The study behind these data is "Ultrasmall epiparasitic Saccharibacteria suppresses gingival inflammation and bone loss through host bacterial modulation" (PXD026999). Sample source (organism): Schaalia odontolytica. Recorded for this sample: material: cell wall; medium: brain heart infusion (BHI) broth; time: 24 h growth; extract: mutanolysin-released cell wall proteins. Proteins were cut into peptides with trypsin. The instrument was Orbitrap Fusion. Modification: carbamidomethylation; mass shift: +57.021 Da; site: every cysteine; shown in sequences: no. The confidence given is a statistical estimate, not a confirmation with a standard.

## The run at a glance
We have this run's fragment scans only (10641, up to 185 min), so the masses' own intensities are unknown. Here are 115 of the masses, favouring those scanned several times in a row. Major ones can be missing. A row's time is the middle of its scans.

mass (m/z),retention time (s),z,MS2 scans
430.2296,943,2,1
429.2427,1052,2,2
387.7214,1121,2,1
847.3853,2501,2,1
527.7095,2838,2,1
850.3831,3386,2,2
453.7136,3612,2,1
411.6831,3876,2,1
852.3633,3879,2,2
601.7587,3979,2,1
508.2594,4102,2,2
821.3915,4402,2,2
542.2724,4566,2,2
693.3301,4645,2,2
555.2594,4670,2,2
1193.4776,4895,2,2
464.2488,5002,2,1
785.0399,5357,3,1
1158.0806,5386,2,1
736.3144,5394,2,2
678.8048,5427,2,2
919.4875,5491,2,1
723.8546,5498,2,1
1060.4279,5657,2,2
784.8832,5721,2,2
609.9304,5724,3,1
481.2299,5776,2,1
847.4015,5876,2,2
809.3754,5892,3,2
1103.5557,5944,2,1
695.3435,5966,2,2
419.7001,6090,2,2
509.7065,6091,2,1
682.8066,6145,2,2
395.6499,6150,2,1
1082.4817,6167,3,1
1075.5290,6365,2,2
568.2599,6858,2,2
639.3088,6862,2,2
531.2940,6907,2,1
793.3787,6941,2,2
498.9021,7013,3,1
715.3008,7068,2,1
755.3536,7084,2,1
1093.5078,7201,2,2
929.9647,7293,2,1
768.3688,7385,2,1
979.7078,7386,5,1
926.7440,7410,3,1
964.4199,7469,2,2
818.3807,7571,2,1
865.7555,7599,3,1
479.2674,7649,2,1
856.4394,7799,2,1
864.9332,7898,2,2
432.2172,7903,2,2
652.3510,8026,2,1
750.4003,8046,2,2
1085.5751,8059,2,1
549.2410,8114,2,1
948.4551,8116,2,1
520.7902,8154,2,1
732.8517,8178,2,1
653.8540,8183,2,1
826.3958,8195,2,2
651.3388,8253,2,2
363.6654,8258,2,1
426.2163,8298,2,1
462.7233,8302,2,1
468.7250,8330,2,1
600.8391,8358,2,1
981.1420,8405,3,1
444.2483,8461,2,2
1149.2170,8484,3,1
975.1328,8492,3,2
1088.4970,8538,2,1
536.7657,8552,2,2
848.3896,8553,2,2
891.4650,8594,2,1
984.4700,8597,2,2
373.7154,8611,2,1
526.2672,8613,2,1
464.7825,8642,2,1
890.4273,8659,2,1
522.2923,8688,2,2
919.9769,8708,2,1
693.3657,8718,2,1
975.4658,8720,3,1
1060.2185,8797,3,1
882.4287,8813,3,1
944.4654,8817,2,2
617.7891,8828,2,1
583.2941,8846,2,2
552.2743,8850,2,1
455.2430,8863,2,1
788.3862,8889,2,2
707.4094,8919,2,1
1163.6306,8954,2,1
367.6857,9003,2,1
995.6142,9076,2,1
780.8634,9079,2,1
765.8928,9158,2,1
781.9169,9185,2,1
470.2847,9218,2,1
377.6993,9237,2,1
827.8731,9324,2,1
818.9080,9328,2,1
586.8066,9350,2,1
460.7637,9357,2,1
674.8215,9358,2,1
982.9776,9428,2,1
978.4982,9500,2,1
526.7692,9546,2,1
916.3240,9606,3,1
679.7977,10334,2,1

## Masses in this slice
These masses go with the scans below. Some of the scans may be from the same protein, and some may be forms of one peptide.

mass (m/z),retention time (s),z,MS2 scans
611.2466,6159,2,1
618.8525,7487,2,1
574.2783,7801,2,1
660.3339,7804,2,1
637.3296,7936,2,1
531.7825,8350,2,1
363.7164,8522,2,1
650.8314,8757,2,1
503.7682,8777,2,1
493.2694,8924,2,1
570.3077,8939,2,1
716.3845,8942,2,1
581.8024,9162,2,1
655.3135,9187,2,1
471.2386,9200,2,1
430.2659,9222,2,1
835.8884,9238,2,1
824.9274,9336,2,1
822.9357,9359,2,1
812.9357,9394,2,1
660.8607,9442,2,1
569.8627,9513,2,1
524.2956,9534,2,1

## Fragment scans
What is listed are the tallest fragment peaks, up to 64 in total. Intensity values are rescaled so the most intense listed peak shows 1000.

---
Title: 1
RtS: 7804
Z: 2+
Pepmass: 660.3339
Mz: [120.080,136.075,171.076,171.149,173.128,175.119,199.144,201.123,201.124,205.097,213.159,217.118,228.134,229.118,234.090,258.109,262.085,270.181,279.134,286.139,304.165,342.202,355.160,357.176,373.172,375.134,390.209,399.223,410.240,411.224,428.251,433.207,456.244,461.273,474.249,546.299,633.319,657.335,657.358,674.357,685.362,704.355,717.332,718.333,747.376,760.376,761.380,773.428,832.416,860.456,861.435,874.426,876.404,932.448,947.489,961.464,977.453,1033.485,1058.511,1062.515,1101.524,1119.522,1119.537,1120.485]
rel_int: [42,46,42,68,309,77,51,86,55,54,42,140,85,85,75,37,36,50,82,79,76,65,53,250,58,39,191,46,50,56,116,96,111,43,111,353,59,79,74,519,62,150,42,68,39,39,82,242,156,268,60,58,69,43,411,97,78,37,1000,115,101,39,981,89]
Labelled peaks: 173.128 [a2], 175.119 [y1], 201.124 [b2], 228.134 [internal VQ], 286.139 [internal LGD], 355.160 [b4-H2O], 373.172 [b4], 390.209 [y4], 474.249 [y10++], 546.299 [y6], 657.335 [y7-NH3], 674.357 [y7], 773.428 [y8], 860.456 [y9], 947.489 [y10], 1058.511 [b12], 1062.515 [y11], 1101.524 [y12-H2O], 1119.537 [y12]
Top hit: SLGDSSVQGVGASR 99%
Protein: Lipase (APY09_00455, A0A0V8RXR9)

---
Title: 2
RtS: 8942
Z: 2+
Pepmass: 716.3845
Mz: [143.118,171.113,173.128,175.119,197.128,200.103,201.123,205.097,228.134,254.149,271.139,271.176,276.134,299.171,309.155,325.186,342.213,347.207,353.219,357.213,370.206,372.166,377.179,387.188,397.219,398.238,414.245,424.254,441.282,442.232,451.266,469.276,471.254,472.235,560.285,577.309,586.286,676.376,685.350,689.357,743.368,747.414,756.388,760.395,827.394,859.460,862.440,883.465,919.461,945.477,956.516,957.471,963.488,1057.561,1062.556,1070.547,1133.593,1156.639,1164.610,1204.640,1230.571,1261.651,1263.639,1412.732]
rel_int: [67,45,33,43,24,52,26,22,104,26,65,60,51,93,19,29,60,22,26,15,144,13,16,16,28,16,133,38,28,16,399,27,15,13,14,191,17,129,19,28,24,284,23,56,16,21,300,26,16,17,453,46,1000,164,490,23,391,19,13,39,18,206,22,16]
Labelled peaks: 143.118 [a2], 171.113 [b2], 173.128 [internal VT-CO], 175.119 [y1], 200.103 [internal GAA], 201.123 [internal VT], 228.134 [b3], 271.176 [a4], 299.171 [b4], 342.213 [a5], 370.206 [b5], 387.188 [internal AVTD], 397.219 [y4-NH3], 414.245 [y4], 441.282 [a6], 451.266 [b6-H2O], 469.276 [b6], 560.285 [y5-NH3], 577.309 [y5], 676.376 [y6], 685.350 [b8], 747.414 [y7], 756.388 [b9], 862.440 [y8], 945.477 [y9-H2O], 963.488 [y9], 1062.556 [y10], 1133.593 [y11], 1204.640 [y12], 1261.651 [y13]
Top hit: AVGAAVTDAVYPAAR 99%
Protein: PIG-L domain-containing protein (CYJ22_02905, A0A2I1I1R2)

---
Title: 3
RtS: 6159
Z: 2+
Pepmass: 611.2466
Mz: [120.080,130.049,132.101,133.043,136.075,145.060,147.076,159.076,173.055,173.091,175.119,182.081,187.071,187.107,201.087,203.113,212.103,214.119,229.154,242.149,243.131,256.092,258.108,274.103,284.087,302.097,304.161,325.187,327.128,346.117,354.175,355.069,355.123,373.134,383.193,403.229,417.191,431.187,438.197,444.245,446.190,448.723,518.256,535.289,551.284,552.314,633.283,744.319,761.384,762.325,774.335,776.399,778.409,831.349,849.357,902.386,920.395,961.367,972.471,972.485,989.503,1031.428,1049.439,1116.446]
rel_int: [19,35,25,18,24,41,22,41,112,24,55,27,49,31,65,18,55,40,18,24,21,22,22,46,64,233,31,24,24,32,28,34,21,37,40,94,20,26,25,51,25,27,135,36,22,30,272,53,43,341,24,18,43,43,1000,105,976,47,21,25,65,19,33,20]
Labelled peaks: 145.060 [a2], 159.076 [internal AS], 173.055 [b2], 173.091 [internal EA-CO], 175.119 [y1], 187.071 [internal GE], 201.087 [internal EA], 258.108 [internal GEA], 274.103 [a3], 284.087 [b3-H2O], 302.097 [b3], 304.161 [y2], 355.123 [b4-H2O], 373.134 [b4], 403.229 [y3], 518.256 [y4], 633.283 [y5], 744.319 [y6-H2O], 762.325 [y6], 831.349 [y7-H2O], 849.357 [y7], 902.386 [y8-H2O], 920.395 [y8], 1031.428 [y9-H2O], 1049.439 [y9]
Top hit: DGEASEDDVER 99%
Protein: Ribosome-recycling factor (frr, A0A0V8RT27)

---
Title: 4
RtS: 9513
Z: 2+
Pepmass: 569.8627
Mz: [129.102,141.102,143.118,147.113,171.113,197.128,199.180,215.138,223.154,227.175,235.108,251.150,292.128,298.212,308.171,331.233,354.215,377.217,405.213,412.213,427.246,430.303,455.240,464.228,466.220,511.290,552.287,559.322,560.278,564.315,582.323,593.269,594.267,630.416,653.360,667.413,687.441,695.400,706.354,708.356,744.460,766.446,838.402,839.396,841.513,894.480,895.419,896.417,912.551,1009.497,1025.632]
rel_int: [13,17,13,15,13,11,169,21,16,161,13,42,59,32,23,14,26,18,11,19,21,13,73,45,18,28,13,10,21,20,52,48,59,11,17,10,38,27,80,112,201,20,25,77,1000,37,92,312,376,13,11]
Labelled peaks: 129.102 [y1-H2O], 143.118 [internal VA-CO], 147.113 [y1], 171.113 [internal VA], 199.180 [a2], 227.175 [b2], 298.212 [b3], 331.233 [y3], 430.303 [y4], 511.290 [internal PGGSLV], 630.416 [y6], 687.441 [y7], 744.460 [y8], 841.513 [y9], 912.551 [y10], 1025.632 [y11]
Top hit: LIAPGGSLVALK 99%
Protein: Ribosomal RNA small subunit methyltransferase G (rsmG, A0A0V8RYZ2)

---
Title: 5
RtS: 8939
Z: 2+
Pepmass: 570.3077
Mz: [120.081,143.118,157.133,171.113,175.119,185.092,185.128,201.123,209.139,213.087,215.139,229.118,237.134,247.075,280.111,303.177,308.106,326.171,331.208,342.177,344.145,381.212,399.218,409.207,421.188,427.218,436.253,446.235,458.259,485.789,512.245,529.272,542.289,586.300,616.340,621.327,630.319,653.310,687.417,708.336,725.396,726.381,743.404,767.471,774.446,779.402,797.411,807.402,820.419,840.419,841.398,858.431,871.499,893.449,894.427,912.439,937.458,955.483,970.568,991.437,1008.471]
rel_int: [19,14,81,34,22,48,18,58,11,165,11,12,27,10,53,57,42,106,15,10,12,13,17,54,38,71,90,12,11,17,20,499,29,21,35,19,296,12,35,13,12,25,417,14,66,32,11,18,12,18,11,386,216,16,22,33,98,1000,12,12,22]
Labelled peaks: 157.133 [a2], 175.119 [y1], 185.092 [internal PD-CO], 185.128 [b2], 201.123 [internal DL-CO], 213.087 [internal PD], 215.139 [internal LT], 229.118 [internal DL], 303.177 [y2], 326.171 [internal LPD], 427.218 [internal PDLT], 512.245 [y4-NH3], 529.272 [y4], 630.319 [y5], 653.310 [internal PDLTPE], 725.396 [y6-H2O], 726.381 [y6-NH3], 743.404 [y6], 840.419 [y7-H2O], 841.398 [y7-NH3], 858.431 [y7], 955.483 [y8]
Top hit: ALPDLTPEQR 99%
Protein: Integration host factor MihF (APY09_07710, A0A0V8RQX1)

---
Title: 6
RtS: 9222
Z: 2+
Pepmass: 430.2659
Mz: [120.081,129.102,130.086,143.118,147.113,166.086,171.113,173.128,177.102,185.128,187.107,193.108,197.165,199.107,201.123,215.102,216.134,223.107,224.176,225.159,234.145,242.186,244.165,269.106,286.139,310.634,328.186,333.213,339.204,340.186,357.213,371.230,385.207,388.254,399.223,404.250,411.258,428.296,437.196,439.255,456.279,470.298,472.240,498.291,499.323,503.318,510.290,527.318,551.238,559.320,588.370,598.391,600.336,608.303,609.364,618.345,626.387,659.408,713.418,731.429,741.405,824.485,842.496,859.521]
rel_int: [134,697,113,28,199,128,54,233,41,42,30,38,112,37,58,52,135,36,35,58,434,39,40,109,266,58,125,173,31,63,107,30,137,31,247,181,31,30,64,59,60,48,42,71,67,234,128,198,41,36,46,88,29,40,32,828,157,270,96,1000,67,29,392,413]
Labelled peaks: 129.102 [y1-H2O], 130.086 [y1-NH3], 143.118 [internal VA-CO], 147.113 [y1], 171.113 [internal VA], 187.107 [internal VS], 215.102 [internal DV], 216.134 [y2-H2O], 224.176 [b2-H2O], 225.159 [b2-NH3], 234.145 [y2], 242.186 [b2], 286.139 [internal DVA], 328.186 [internal LDV], 333.213 [y3], 339.204 [b3-H2O], 340.186 [b3-NH3], 357.213 [b3], 385.207 [internal DVAV], 399.223 [internal LDVA], 404.250 [y4], 439.255 [b4-NH3], 456.279 [b4], 499.323 [a5], 503.318 [y5], 510.290 [b5-NH3], 527.318 [b5], 598.391 [a6], 600.336 [y6-H2O], 609.364 [b6-NH3], 618.345 [y6], 626.387 [b6], 713.418 [b7], 731.429 [y7], 859.521 [p]
Top hit: KLDVAVSK 99%
Protein: Small ribosomal subunit protein bS20 (rpsT, A0A0V8RSM1)

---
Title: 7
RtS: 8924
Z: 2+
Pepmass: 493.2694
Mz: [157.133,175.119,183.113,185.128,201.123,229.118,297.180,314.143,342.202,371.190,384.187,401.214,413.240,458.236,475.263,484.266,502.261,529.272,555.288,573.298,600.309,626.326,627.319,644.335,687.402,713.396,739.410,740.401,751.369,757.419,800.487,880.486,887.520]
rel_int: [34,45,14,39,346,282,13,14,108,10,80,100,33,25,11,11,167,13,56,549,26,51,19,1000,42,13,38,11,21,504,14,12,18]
Labelled peaks: 157.133 [internal LA-CO], 175.119 [y1], 185.128 [internal LA], 201.123 [a2], 229.118 [b2], 342.202 [b3], 384.187 [y3-NH3], 401.214 [y3], 413.240 [b4], 484.266 [p-H2O++], 502.261 [y4], 555.288 [y5-H2O], 573.298 [y5], 626.326 [y6-H2O], 644.335 [y6], 739.410 [y7-H2O], 757.419 [y7]
Top hit: DLLAATPER 99%
Protein: Large ribosomal subunit protein uL13 (rplM, A0A0V8RY66)

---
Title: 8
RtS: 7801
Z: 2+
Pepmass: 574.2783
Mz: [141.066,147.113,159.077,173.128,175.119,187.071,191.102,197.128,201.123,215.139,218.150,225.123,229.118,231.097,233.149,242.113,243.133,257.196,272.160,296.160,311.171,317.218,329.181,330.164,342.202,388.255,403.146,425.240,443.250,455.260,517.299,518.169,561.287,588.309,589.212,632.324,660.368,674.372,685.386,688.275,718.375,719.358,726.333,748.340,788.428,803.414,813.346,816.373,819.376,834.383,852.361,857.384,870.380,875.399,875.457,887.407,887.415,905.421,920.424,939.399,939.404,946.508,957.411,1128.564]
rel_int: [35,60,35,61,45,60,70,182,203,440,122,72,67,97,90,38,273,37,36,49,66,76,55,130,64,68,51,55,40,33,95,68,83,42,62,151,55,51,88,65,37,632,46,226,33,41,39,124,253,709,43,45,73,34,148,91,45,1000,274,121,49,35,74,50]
Labelled peaks: 147.113 [y1], 159.077 [internal AD-CO], 187.071 [internal AD], 201.123 [y2-NH3], 215.139 [a2], 218.150 [y2], 225.123 [b2-H2O], 243.133 [b2], 296.160 [b3-H2O], 317.218 [y3], 388.255 [y4], 403.146 [internal SDEA], 517.299 [y5], 632.324 [y6], 719.358 [y7], 816.373 [y8-H2O], 834.383 [y8], 887.407 [y9-H2O], 905.421 [y9]
Top hit: ELADSDEAVAK 99%
Protein: Integration host factor MihF (APY09_07710, A0A0V8RQX1)

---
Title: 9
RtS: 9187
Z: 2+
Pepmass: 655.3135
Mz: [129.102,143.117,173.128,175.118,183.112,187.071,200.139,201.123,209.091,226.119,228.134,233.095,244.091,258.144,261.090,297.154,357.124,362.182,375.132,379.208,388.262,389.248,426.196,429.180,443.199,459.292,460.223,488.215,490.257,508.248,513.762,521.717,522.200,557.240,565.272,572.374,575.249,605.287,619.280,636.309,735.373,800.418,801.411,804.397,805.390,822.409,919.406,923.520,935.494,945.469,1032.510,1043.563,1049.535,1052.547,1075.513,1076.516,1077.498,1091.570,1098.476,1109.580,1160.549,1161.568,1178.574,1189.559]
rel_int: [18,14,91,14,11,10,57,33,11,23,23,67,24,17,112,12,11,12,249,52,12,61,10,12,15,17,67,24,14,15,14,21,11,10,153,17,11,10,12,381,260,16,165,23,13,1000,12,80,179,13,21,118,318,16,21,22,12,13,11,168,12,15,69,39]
Labelled peaks: 173.128 [internal IS-CO], 175.118 [y1], 183.112 [internal IS-H2O], 187.071 [internal GE], 200.139 [internal NI-CO], 201.123 [internal IS], 228.134 [internal NI], 233.095 [a2], 244.091 [internal EN], 258.144 [internal SVA], 261.090 [b2], 357.124 [b3-H2O], 362.182 [y3-NH3], 375.132 [b3], 379.208 [y3], 460.223 [a4], 488.215 [b4], 508.248 [y4], 557.240 [b5-H2O], 565.272 [y5], 575.249 [b5], 619.280 [y6-NH3], 636.309 [y6], 735.373 [y7], 804.397 [y8-H2O], 805.390 [y8-NH3], 822.409 [y8], 935.494 [y9], 1032.510 [y10-NH3], 1049.535 [y10], 1178.574 [y11]
Top hit: MENISVAGEFGR 99%
Protein: Peptidyl-prolyl cis-trans isomerase (APY09_00405, A0A0V8RXU0)

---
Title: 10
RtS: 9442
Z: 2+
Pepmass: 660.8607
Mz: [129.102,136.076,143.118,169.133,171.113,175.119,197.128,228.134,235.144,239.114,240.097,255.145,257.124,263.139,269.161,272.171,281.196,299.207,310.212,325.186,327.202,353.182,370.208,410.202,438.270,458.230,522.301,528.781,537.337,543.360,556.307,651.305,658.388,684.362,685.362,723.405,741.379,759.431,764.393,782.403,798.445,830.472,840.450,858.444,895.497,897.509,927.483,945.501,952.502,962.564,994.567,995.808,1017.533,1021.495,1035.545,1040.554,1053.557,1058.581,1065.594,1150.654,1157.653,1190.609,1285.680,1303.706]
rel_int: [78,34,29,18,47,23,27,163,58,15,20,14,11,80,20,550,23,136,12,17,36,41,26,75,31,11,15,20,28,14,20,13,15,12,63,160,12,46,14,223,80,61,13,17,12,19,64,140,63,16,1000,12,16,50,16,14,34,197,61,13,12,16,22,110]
Labelled peaks: 136.076 [immonium Y], 175.119 [y1], 235.144 [a2], 263.139 [b2], 543.360 [y5], 658.388 [y6], 759.431 [y7], 830.472 [y8], 927.483 [y9-H2O], 945.501 [y9], 1058.581 [y10], 1157.653 [y11]
Top hit: YVIDATDVVLGR 99%
Protein: Large ribosomal subunit protein uL13 (rplM, A0A0V8RY66)

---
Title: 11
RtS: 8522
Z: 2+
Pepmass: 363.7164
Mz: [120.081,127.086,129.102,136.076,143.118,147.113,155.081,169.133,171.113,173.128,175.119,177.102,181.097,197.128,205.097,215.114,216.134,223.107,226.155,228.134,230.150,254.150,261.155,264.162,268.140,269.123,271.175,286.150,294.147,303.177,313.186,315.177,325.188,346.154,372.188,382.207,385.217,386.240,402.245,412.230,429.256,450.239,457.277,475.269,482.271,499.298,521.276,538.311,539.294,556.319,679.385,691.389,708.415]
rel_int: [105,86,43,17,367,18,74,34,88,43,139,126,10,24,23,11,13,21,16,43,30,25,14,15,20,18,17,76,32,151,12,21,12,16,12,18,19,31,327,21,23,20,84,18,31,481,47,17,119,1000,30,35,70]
Labelled peaks: 127.086 [internal GP-CO], 143.118 [a2], 155.081 [internal GP], 169.133 [internal PV-CO], 171.113 [b2], 175.119 [y1], 197.128 [internal PV], 228.134 [b3], 254.150 [internal GPV], 286.150 [y2-NH3], 303.177 [y2], 325.188 [b4], 382.207 [internal GPVQ], 385.217 [y3-NH3], 402.245 [y3], 482.271 [y4-NH3], 499.298 [y4], 539.294 [y5-NH3], 556.319 [y5]
Top hit: GLGPVQR 85%
Protein: Integration host factor MihF (APY09_07710, A0A0V8RQX1)

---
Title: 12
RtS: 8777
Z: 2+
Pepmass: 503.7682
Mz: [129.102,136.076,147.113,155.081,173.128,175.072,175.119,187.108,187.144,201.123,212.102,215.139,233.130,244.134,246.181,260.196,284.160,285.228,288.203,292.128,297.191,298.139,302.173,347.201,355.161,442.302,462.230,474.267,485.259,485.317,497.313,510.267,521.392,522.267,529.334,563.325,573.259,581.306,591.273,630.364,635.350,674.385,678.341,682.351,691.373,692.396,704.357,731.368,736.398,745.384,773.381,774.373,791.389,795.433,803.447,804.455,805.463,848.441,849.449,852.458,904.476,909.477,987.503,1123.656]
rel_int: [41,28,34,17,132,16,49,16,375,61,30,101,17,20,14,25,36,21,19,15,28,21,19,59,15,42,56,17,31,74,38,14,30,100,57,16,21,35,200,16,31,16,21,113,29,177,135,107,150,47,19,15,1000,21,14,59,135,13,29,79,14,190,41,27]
Labelled peaks: 136.076 [immonium Y], 155.081 [b2], 175.119 [y1], 212.102 [b3], 510.267 [y4], 581.306 [y5], 682.351 [y6], 795.433 [y7], 852.458 [y8], 909.477 [y9]
Top hit: PGGLTATAYR 90%
Protein: Large ribosomal subunit protein uL13 (rplM, A0A0V8RY66)
Likely also present: TLSIEDATR/2 at m/z 503.26, with 215.139 [b2], 302.173 [b3], 347.201 [y3], 462.230 [y4], 591.273 [y5], 704.357 [y6], 791.389 [y7], 904.476 [y8]

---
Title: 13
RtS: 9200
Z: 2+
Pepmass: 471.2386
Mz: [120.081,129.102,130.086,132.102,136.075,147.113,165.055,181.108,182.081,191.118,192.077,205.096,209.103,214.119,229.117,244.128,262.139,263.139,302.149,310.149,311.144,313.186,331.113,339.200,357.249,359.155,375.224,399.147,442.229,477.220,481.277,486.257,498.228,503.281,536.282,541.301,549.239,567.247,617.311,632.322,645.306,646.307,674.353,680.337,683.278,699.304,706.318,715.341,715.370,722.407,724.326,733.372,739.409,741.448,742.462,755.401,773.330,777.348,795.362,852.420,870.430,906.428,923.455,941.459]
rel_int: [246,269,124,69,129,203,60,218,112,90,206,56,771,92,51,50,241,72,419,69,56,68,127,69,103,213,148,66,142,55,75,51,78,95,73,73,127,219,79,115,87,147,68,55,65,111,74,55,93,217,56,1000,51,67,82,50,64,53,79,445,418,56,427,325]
Labelled peaks: 129.102 [y1-H2O], 130.086 [y1-NH3], 147.113 [y1], 181.108 [a2], 209.103 [b2], 229.117 [internal ID], 244.128 [y2-H2O], 262.139 [y2], 310.149 [b3], 359.155 [internal TEQ], 375.224 [y3], 486.257 [y4-NH3], 503.281 [y4], 549.239 [b5-H2O], 567.247 [b5], 632.322 [y5], 680.337 [b6], 733.372 [y6], 777.348 [b7-H2O], 795.362 [b7], 852.420 [y7-H2O], 870.430 [y7]
Top hit: AHTEQIDK 99%
Protein: Ribosome-recycling factor (frr, A0A0V8RT27)

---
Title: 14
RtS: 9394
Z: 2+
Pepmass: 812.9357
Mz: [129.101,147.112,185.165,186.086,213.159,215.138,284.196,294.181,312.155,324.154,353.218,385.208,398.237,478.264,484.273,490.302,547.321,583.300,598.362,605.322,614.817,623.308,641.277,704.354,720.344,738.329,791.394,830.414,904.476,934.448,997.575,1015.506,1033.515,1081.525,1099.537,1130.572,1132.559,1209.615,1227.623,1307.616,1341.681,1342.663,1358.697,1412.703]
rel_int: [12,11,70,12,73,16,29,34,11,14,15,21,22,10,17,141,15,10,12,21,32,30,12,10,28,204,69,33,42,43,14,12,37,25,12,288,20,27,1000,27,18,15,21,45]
Labelled peaks: 129.101 [y1-H2O], 147.112 [y1], 185.165 [a2], 186.086 [internal AN], 213.159 [b2], 284.196 [b3], 294.181 [y2], 312.155 [internal DPV], 324.154 [internal PPE], 398.237 [b4], 478.264 [b5-NH3], 490.302 [y4], 605.322 [y5], 641.277 [internal PEIADD], 704.354 [b7-NH3], 791.394 [y7], 904.476 [y8], 1015.506 [y9-H2O], 1033.515 [y9], 1130.572 [y10], 1209.615 [y11-H2O], 1227.623 [y11], 1412.703 [y13]
Top hit: LVANPPEIADDPVFK 99%
Protein: Extracellular solute-binding protein (FOC40_03205, A0A857A7P5)

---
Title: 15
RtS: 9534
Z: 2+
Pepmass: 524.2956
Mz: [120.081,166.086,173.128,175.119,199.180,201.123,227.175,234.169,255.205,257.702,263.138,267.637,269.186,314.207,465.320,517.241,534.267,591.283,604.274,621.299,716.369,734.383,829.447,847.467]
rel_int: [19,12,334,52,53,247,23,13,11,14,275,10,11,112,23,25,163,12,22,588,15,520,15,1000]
Labelled peaks: 120.081 [immonium F], 173.128 [a2], 175.119 [y1], 199.180 [internal LI-CO], 201.123 [b2], 227.175 [internal LI], 267.637 [y4++], 314.207 [b3], 517.241 [y4-NH3], 534.267 [y4], 604.274 [y5-NH3], 621.299 [y5], 716.369 [y6-H2O], 734.383 [y6], 847.467 [y7]
Top hit: TVLISPFDR 99%
Protein: Ribosome-recycling factor (frr, A0A0V8RT27)

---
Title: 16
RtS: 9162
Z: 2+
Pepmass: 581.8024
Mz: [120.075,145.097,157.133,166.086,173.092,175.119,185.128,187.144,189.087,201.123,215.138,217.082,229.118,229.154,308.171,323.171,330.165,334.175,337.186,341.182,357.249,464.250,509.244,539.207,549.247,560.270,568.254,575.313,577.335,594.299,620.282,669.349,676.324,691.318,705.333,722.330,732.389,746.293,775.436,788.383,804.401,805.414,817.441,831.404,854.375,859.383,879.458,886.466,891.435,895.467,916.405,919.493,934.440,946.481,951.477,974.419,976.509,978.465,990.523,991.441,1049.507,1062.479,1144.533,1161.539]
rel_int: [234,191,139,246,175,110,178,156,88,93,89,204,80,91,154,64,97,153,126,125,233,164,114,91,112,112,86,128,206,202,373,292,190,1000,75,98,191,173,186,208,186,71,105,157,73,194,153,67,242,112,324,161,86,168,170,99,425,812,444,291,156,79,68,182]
Labelled peaks: 157.133 [a2], 175.119 [y1], 185.128 [b2], 341.182 [b4-H2O], 549.247 [y4], 620.282 [y5], 691.318 [y6], 804.401 [y7], 891.435 [y8], 978.465 [y9], 1049.507 [y10]
Top hit: LASSIAAQMDR 90%
Protein: Lipase (APY09_00455, A0A0V8RXR9)

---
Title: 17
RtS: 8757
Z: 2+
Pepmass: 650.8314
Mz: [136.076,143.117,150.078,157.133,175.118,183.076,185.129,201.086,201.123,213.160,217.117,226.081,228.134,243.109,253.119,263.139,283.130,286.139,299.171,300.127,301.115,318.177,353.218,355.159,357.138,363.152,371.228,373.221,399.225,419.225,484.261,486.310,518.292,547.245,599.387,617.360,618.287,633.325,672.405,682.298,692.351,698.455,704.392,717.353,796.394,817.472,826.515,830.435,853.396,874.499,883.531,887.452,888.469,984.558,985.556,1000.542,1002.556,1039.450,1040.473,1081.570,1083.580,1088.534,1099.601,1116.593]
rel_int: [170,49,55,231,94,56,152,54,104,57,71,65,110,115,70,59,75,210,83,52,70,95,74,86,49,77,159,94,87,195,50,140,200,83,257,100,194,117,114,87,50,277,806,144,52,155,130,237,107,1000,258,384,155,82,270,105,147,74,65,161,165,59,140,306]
Labelled peaks: 175.118 [y1], 301.115 [b3], 547.245 [y5], 618.287 [y6], 717.353 [y7], 830.435 [y8], 887.452 [y9], 1000.542 [y10]
Top hit: GDQIGLVAGDAER 90%
Protein: DUF58 domain-containing protein (FOC40_02335, A0A857A5B6)

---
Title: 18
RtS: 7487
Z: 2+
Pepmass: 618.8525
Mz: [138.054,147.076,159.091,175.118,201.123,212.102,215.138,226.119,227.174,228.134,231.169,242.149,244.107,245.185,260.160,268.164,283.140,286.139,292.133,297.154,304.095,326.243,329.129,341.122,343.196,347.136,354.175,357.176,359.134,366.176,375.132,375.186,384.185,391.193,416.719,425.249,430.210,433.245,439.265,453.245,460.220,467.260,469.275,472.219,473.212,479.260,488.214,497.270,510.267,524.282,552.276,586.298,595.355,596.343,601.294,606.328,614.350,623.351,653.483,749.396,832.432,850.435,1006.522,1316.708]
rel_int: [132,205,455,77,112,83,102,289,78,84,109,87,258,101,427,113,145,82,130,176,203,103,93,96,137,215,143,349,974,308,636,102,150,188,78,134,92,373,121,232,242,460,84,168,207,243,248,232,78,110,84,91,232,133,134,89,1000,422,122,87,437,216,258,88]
Labelled peaks: 231.169 [y2], 425.249 [a5], 453.245 [b5], 510.267 [b6], 595.355 [a7], 596.343 [y7-H2O], 606.328 [b7-NH3], 614.350 [y7], 623.351 [b7], 1006.522 [b12]
Top hit: GVPQAGIPGGATLV 70%
Protein: Peptidyl-prolyl cis-trans isomerase (APY09_00405, A0A0V8RXU0), if the peptide is right

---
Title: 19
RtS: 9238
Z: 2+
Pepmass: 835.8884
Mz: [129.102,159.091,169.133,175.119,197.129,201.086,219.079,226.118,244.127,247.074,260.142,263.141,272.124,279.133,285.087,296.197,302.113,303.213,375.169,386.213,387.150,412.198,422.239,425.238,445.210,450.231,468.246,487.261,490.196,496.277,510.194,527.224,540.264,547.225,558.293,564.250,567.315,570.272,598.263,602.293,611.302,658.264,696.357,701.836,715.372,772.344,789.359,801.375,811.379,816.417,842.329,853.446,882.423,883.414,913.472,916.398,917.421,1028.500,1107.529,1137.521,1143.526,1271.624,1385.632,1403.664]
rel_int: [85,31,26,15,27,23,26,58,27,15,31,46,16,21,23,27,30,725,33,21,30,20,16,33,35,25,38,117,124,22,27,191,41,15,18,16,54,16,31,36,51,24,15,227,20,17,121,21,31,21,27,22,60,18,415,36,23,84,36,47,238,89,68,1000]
Labelled peaks: 159.091 [immonium W], 201.086 [b2], 244.127 [a3], 263.141 [y2], 272.124 [b3], 450.231 [b5-H2O], 468.246 [b5], 564.250 [y4], 567.315 [b6], 696.357 [b7], 789.359 [y6], 811.379 [b8], 882.423 [b9], 1107.529 [b11]
Top hit: EAAPVVEDAPQWDML 90%
Protein: Lipase (APY09_00455, A0A0V8RXR9)

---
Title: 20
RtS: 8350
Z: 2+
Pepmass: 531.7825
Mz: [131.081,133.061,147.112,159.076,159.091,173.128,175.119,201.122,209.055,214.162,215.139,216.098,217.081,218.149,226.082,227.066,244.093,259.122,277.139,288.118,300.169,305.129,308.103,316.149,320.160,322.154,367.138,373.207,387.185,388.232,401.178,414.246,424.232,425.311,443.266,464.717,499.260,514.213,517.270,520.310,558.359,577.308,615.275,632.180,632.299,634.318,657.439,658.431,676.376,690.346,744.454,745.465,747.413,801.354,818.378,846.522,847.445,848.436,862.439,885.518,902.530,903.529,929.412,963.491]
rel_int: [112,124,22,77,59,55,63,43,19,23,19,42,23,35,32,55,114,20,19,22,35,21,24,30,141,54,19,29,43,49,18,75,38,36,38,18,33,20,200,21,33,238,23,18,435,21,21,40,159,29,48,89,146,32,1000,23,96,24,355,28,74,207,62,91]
Against scan 2, this peptide measures about 369.20 Da lighter. Shared peaks include that scan's y1, y4, y5, y6, y7, y8 and y9. Shifted by that mass: that scan's b8 to 316.149 (b3 here), b9 to 387.185 (b4 here).
Labelled peaks: 173.128 [a2], 175.119 [y1], 201.122 [b2], 288.118 [internal TDA], 300.169 [y3-NH3], 316.149 [b3], 387.185 [b4], 414.246 [y4], 577.308 [y5], 676.376 [y6], 747.413 [y7], 862.439 [y8], 963.491 [y9]
Top hit: VTDAVYPAAR 99%
Protein: PIG-L domain-containing protein (CYJ22_02905, A0A2I1I1R2)

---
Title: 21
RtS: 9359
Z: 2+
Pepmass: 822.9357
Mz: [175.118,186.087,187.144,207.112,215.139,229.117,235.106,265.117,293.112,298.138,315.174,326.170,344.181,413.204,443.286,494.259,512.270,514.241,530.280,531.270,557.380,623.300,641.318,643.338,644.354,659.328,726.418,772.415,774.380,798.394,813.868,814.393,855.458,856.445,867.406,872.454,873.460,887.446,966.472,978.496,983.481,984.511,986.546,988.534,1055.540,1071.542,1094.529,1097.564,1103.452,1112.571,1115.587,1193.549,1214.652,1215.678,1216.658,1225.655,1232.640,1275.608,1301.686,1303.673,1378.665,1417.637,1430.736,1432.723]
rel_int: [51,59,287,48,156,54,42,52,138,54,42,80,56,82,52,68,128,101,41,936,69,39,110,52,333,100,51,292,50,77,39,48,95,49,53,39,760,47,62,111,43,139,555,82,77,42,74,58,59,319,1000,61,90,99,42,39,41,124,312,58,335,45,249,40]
Labelled peaks: 175.118 [y1], 187.144 [a2], 215.139 [b2], 229.117 [internal VE], 326.170 [b3-H2O], 344.181 [b3], 413.204 [b4-H2O], 512.270 [b5-H2O], 514.241 [y4-NH3], 530.280 [b5], 531.270 [y4], 641.318 [b6-H2O], 644.354 [y5], 659.328 [b6], 772.415 [b7], 856.445 [y7-NH3], 873.460 [b8], 986.546 [y8], 1097.564 [b10-NH3], 1115.587 [y9], 1214.652 [y10], 1301.686 [y11], 1430.736 [y12]
Top hit: TIESVELTQIPQMR 99%
Protein: Lipase (APY09_00455, A0A0V8RXR9)

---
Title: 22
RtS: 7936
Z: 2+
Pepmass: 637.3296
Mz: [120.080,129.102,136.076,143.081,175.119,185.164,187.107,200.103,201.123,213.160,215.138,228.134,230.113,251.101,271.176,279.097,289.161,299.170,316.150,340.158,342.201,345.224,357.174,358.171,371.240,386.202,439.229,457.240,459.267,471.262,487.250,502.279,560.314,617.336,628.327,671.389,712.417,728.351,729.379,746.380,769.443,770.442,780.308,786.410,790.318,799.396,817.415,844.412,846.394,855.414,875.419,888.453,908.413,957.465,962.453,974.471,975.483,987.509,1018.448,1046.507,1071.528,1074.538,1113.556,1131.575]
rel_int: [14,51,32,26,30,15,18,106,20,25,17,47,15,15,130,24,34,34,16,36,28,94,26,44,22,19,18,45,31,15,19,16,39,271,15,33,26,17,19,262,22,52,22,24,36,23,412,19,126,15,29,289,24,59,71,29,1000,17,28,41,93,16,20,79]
Labelled peaks: 143.081 [b2], 175.119 [y1], 187.107 [internal VS], 200.103 [b3], 228.134 [internal AGV], 230.113 [internal SAA], 271.176 [a4], 289.161 [y3], 299.170 [b4], 386.202 [b5], 439.229 [b6-H2O], 457.240 [b6], 459.267 [y5], 560.314 [y6], 617.336 [y7], 628.327 [p-H2O++], 746.380 [y8], 817.415 [y9], 888.453 [y10], 957.465 [y11-H2O], 975.483 [y11], 1113.556 [y13-H2O], 1131.575 [y13]
Top hit: AAGVSAAEGTGIGGR 99%
Protein: Dihydrolipoamide acetyltransferase component of pyruvate dehydrogenase complex (CYJ22_01200, A0A2I1I1W4)

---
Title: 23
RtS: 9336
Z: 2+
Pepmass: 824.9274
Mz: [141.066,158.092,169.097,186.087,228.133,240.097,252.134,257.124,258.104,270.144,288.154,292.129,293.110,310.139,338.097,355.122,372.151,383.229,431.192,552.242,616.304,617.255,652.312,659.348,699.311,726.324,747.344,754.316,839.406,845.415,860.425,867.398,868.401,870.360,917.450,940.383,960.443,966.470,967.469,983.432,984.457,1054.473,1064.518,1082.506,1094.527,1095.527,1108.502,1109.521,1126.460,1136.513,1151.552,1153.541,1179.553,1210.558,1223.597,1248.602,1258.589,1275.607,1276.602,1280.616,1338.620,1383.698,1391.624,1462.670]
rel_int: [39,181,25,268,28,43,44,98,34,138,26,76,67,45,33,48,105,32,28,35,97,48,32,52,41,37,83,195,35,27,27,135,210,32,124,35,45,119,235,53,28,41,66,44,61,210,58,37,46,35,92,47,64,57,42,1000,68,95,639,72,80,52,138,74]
Labelled peaks: 158.092 [y1-NH3], 169.097 [b2-H2O], 270.144 [b3-H2O], 288.154 [b3], 292.129 [internal SFG], 383.229 [b4-H2O], 616.304 [y5], 747.344 [y6], 860.425 [y7], 917.450 [y8], 1064.518 [y9], 1151.552 [y10], 1248.602 [y11]
Top hit: VSTIPSFGIMPQESR 90%
Protein: Lipase (APY09_00455, A0A0V8RXR9)

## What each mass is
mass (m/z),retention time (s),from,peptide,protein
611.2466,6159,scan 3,DGEASEDDVER,frr
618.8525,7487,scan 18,GVPQAGIPGGATLV (uncertain),"Peptidyl-prolyl cis-trans isomerase (A0A0V8RXU0), if the peptide is right"
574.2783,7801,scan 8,ELADSDEAVAK,Integration host factor MihF (A0A0V8RQX1)
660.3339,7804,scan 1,SLGDSSVQGVGASR,Lipase (A0A0V8RXR9)
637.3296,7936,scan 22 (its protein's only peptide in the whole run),AAGVSAAEGTGIGGR,Dihydrolipoamide acetyltransferase component of pyruvate dehydrogenase complex (A0A2I1I1W4) (rests on one peptide)
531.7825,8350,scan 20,VTDAVYPAAR,PIG-L domain-containing protein (A0A2I1I1R2)
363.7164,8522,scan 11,GLGPVQR,Integration host factor MihF (A0A0V8RQX1)
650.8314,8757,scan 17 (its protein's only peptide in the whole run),GDQIGLVAGDAER,DUF58 domain-containing protein (A0A857A5B6) (rests on one peptide)
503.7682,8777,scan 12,PGGLTATAYR,rplM
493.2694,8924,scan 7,DLLAATPER,rplM
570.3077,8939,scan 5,ALPDLTPEQR,Integration host factor MihF (A0A0V8RQX1)
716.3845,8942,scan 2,AVGAAVTDAVYPAAR,PIG-L domain-containing protein (A0A2I1I1R2)
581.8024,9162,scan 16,LASSIAAQMDR,Lipase (A0A0V8RXR9)
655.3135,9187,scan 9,MENISVAGEFGR,Peptidyl-prolyl cis-trans isomerase (A0A0V8RXU0)
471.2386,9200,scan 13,AHTEQIDK,frr
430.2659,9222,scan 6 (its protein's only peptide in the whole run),KLDVAVSK,rpsT (rests on one peptide)
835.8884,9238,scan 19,EAAPVVEDAPQWDML,Lipase (A0A0V8RXR9)
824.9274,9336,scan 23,VSTIPSFGIMPQESR,Lipase (A0A0V8RXR9)
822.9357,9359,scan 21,TIESVELTQIPQMR,Lipase (A0A0V8RXR9)
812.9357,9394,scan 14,LVANPPEIADDPVFK,Extracellular solute-binding protein (A0A857A7P5)
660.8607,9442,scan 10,YVIDATDVVLGR,rplM
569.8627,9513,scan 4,LIAPGGSLVALK,rsmG
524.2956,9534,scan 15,TVLISPFDR,frr

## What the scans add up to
- Scans 1, 16, 19, 21 and 23: 5 peptides of Lipase (APY09_00455, A0A0V8RXR9). These scans cover residues 72-85, 94-104, 117-130, 180-194 and 262-276 of its 287 residues.
- Scans 2 and 20: 2 peptides of PIG-L domain-containing protein (CYJ22_02905, A0A2I1I1R2). These scans cover residues 127-141 of its 231 residues.
- Scans 3, 13 and 15: 3 peptides of Ribosome-recycling factor (frr, A0A0V8RT27). These scans cover residues 64-72, 145-155 and 166-173 of its 185 residues.
- Scans 5, 8 and 11: 3 peptides of Integration host factor MihF (APY09_07710, A0A0V8RQX1). These scans cover residues 2-11, 44-54 and 89-95 of its 103 residues.
- Scans 7, 10 and 12: 3 peptides of Large ribosomal subunit protein uL13 (rplM, A0A0V8RY66). These scans cover residues 16-27 and 81-99 of its 147 residues.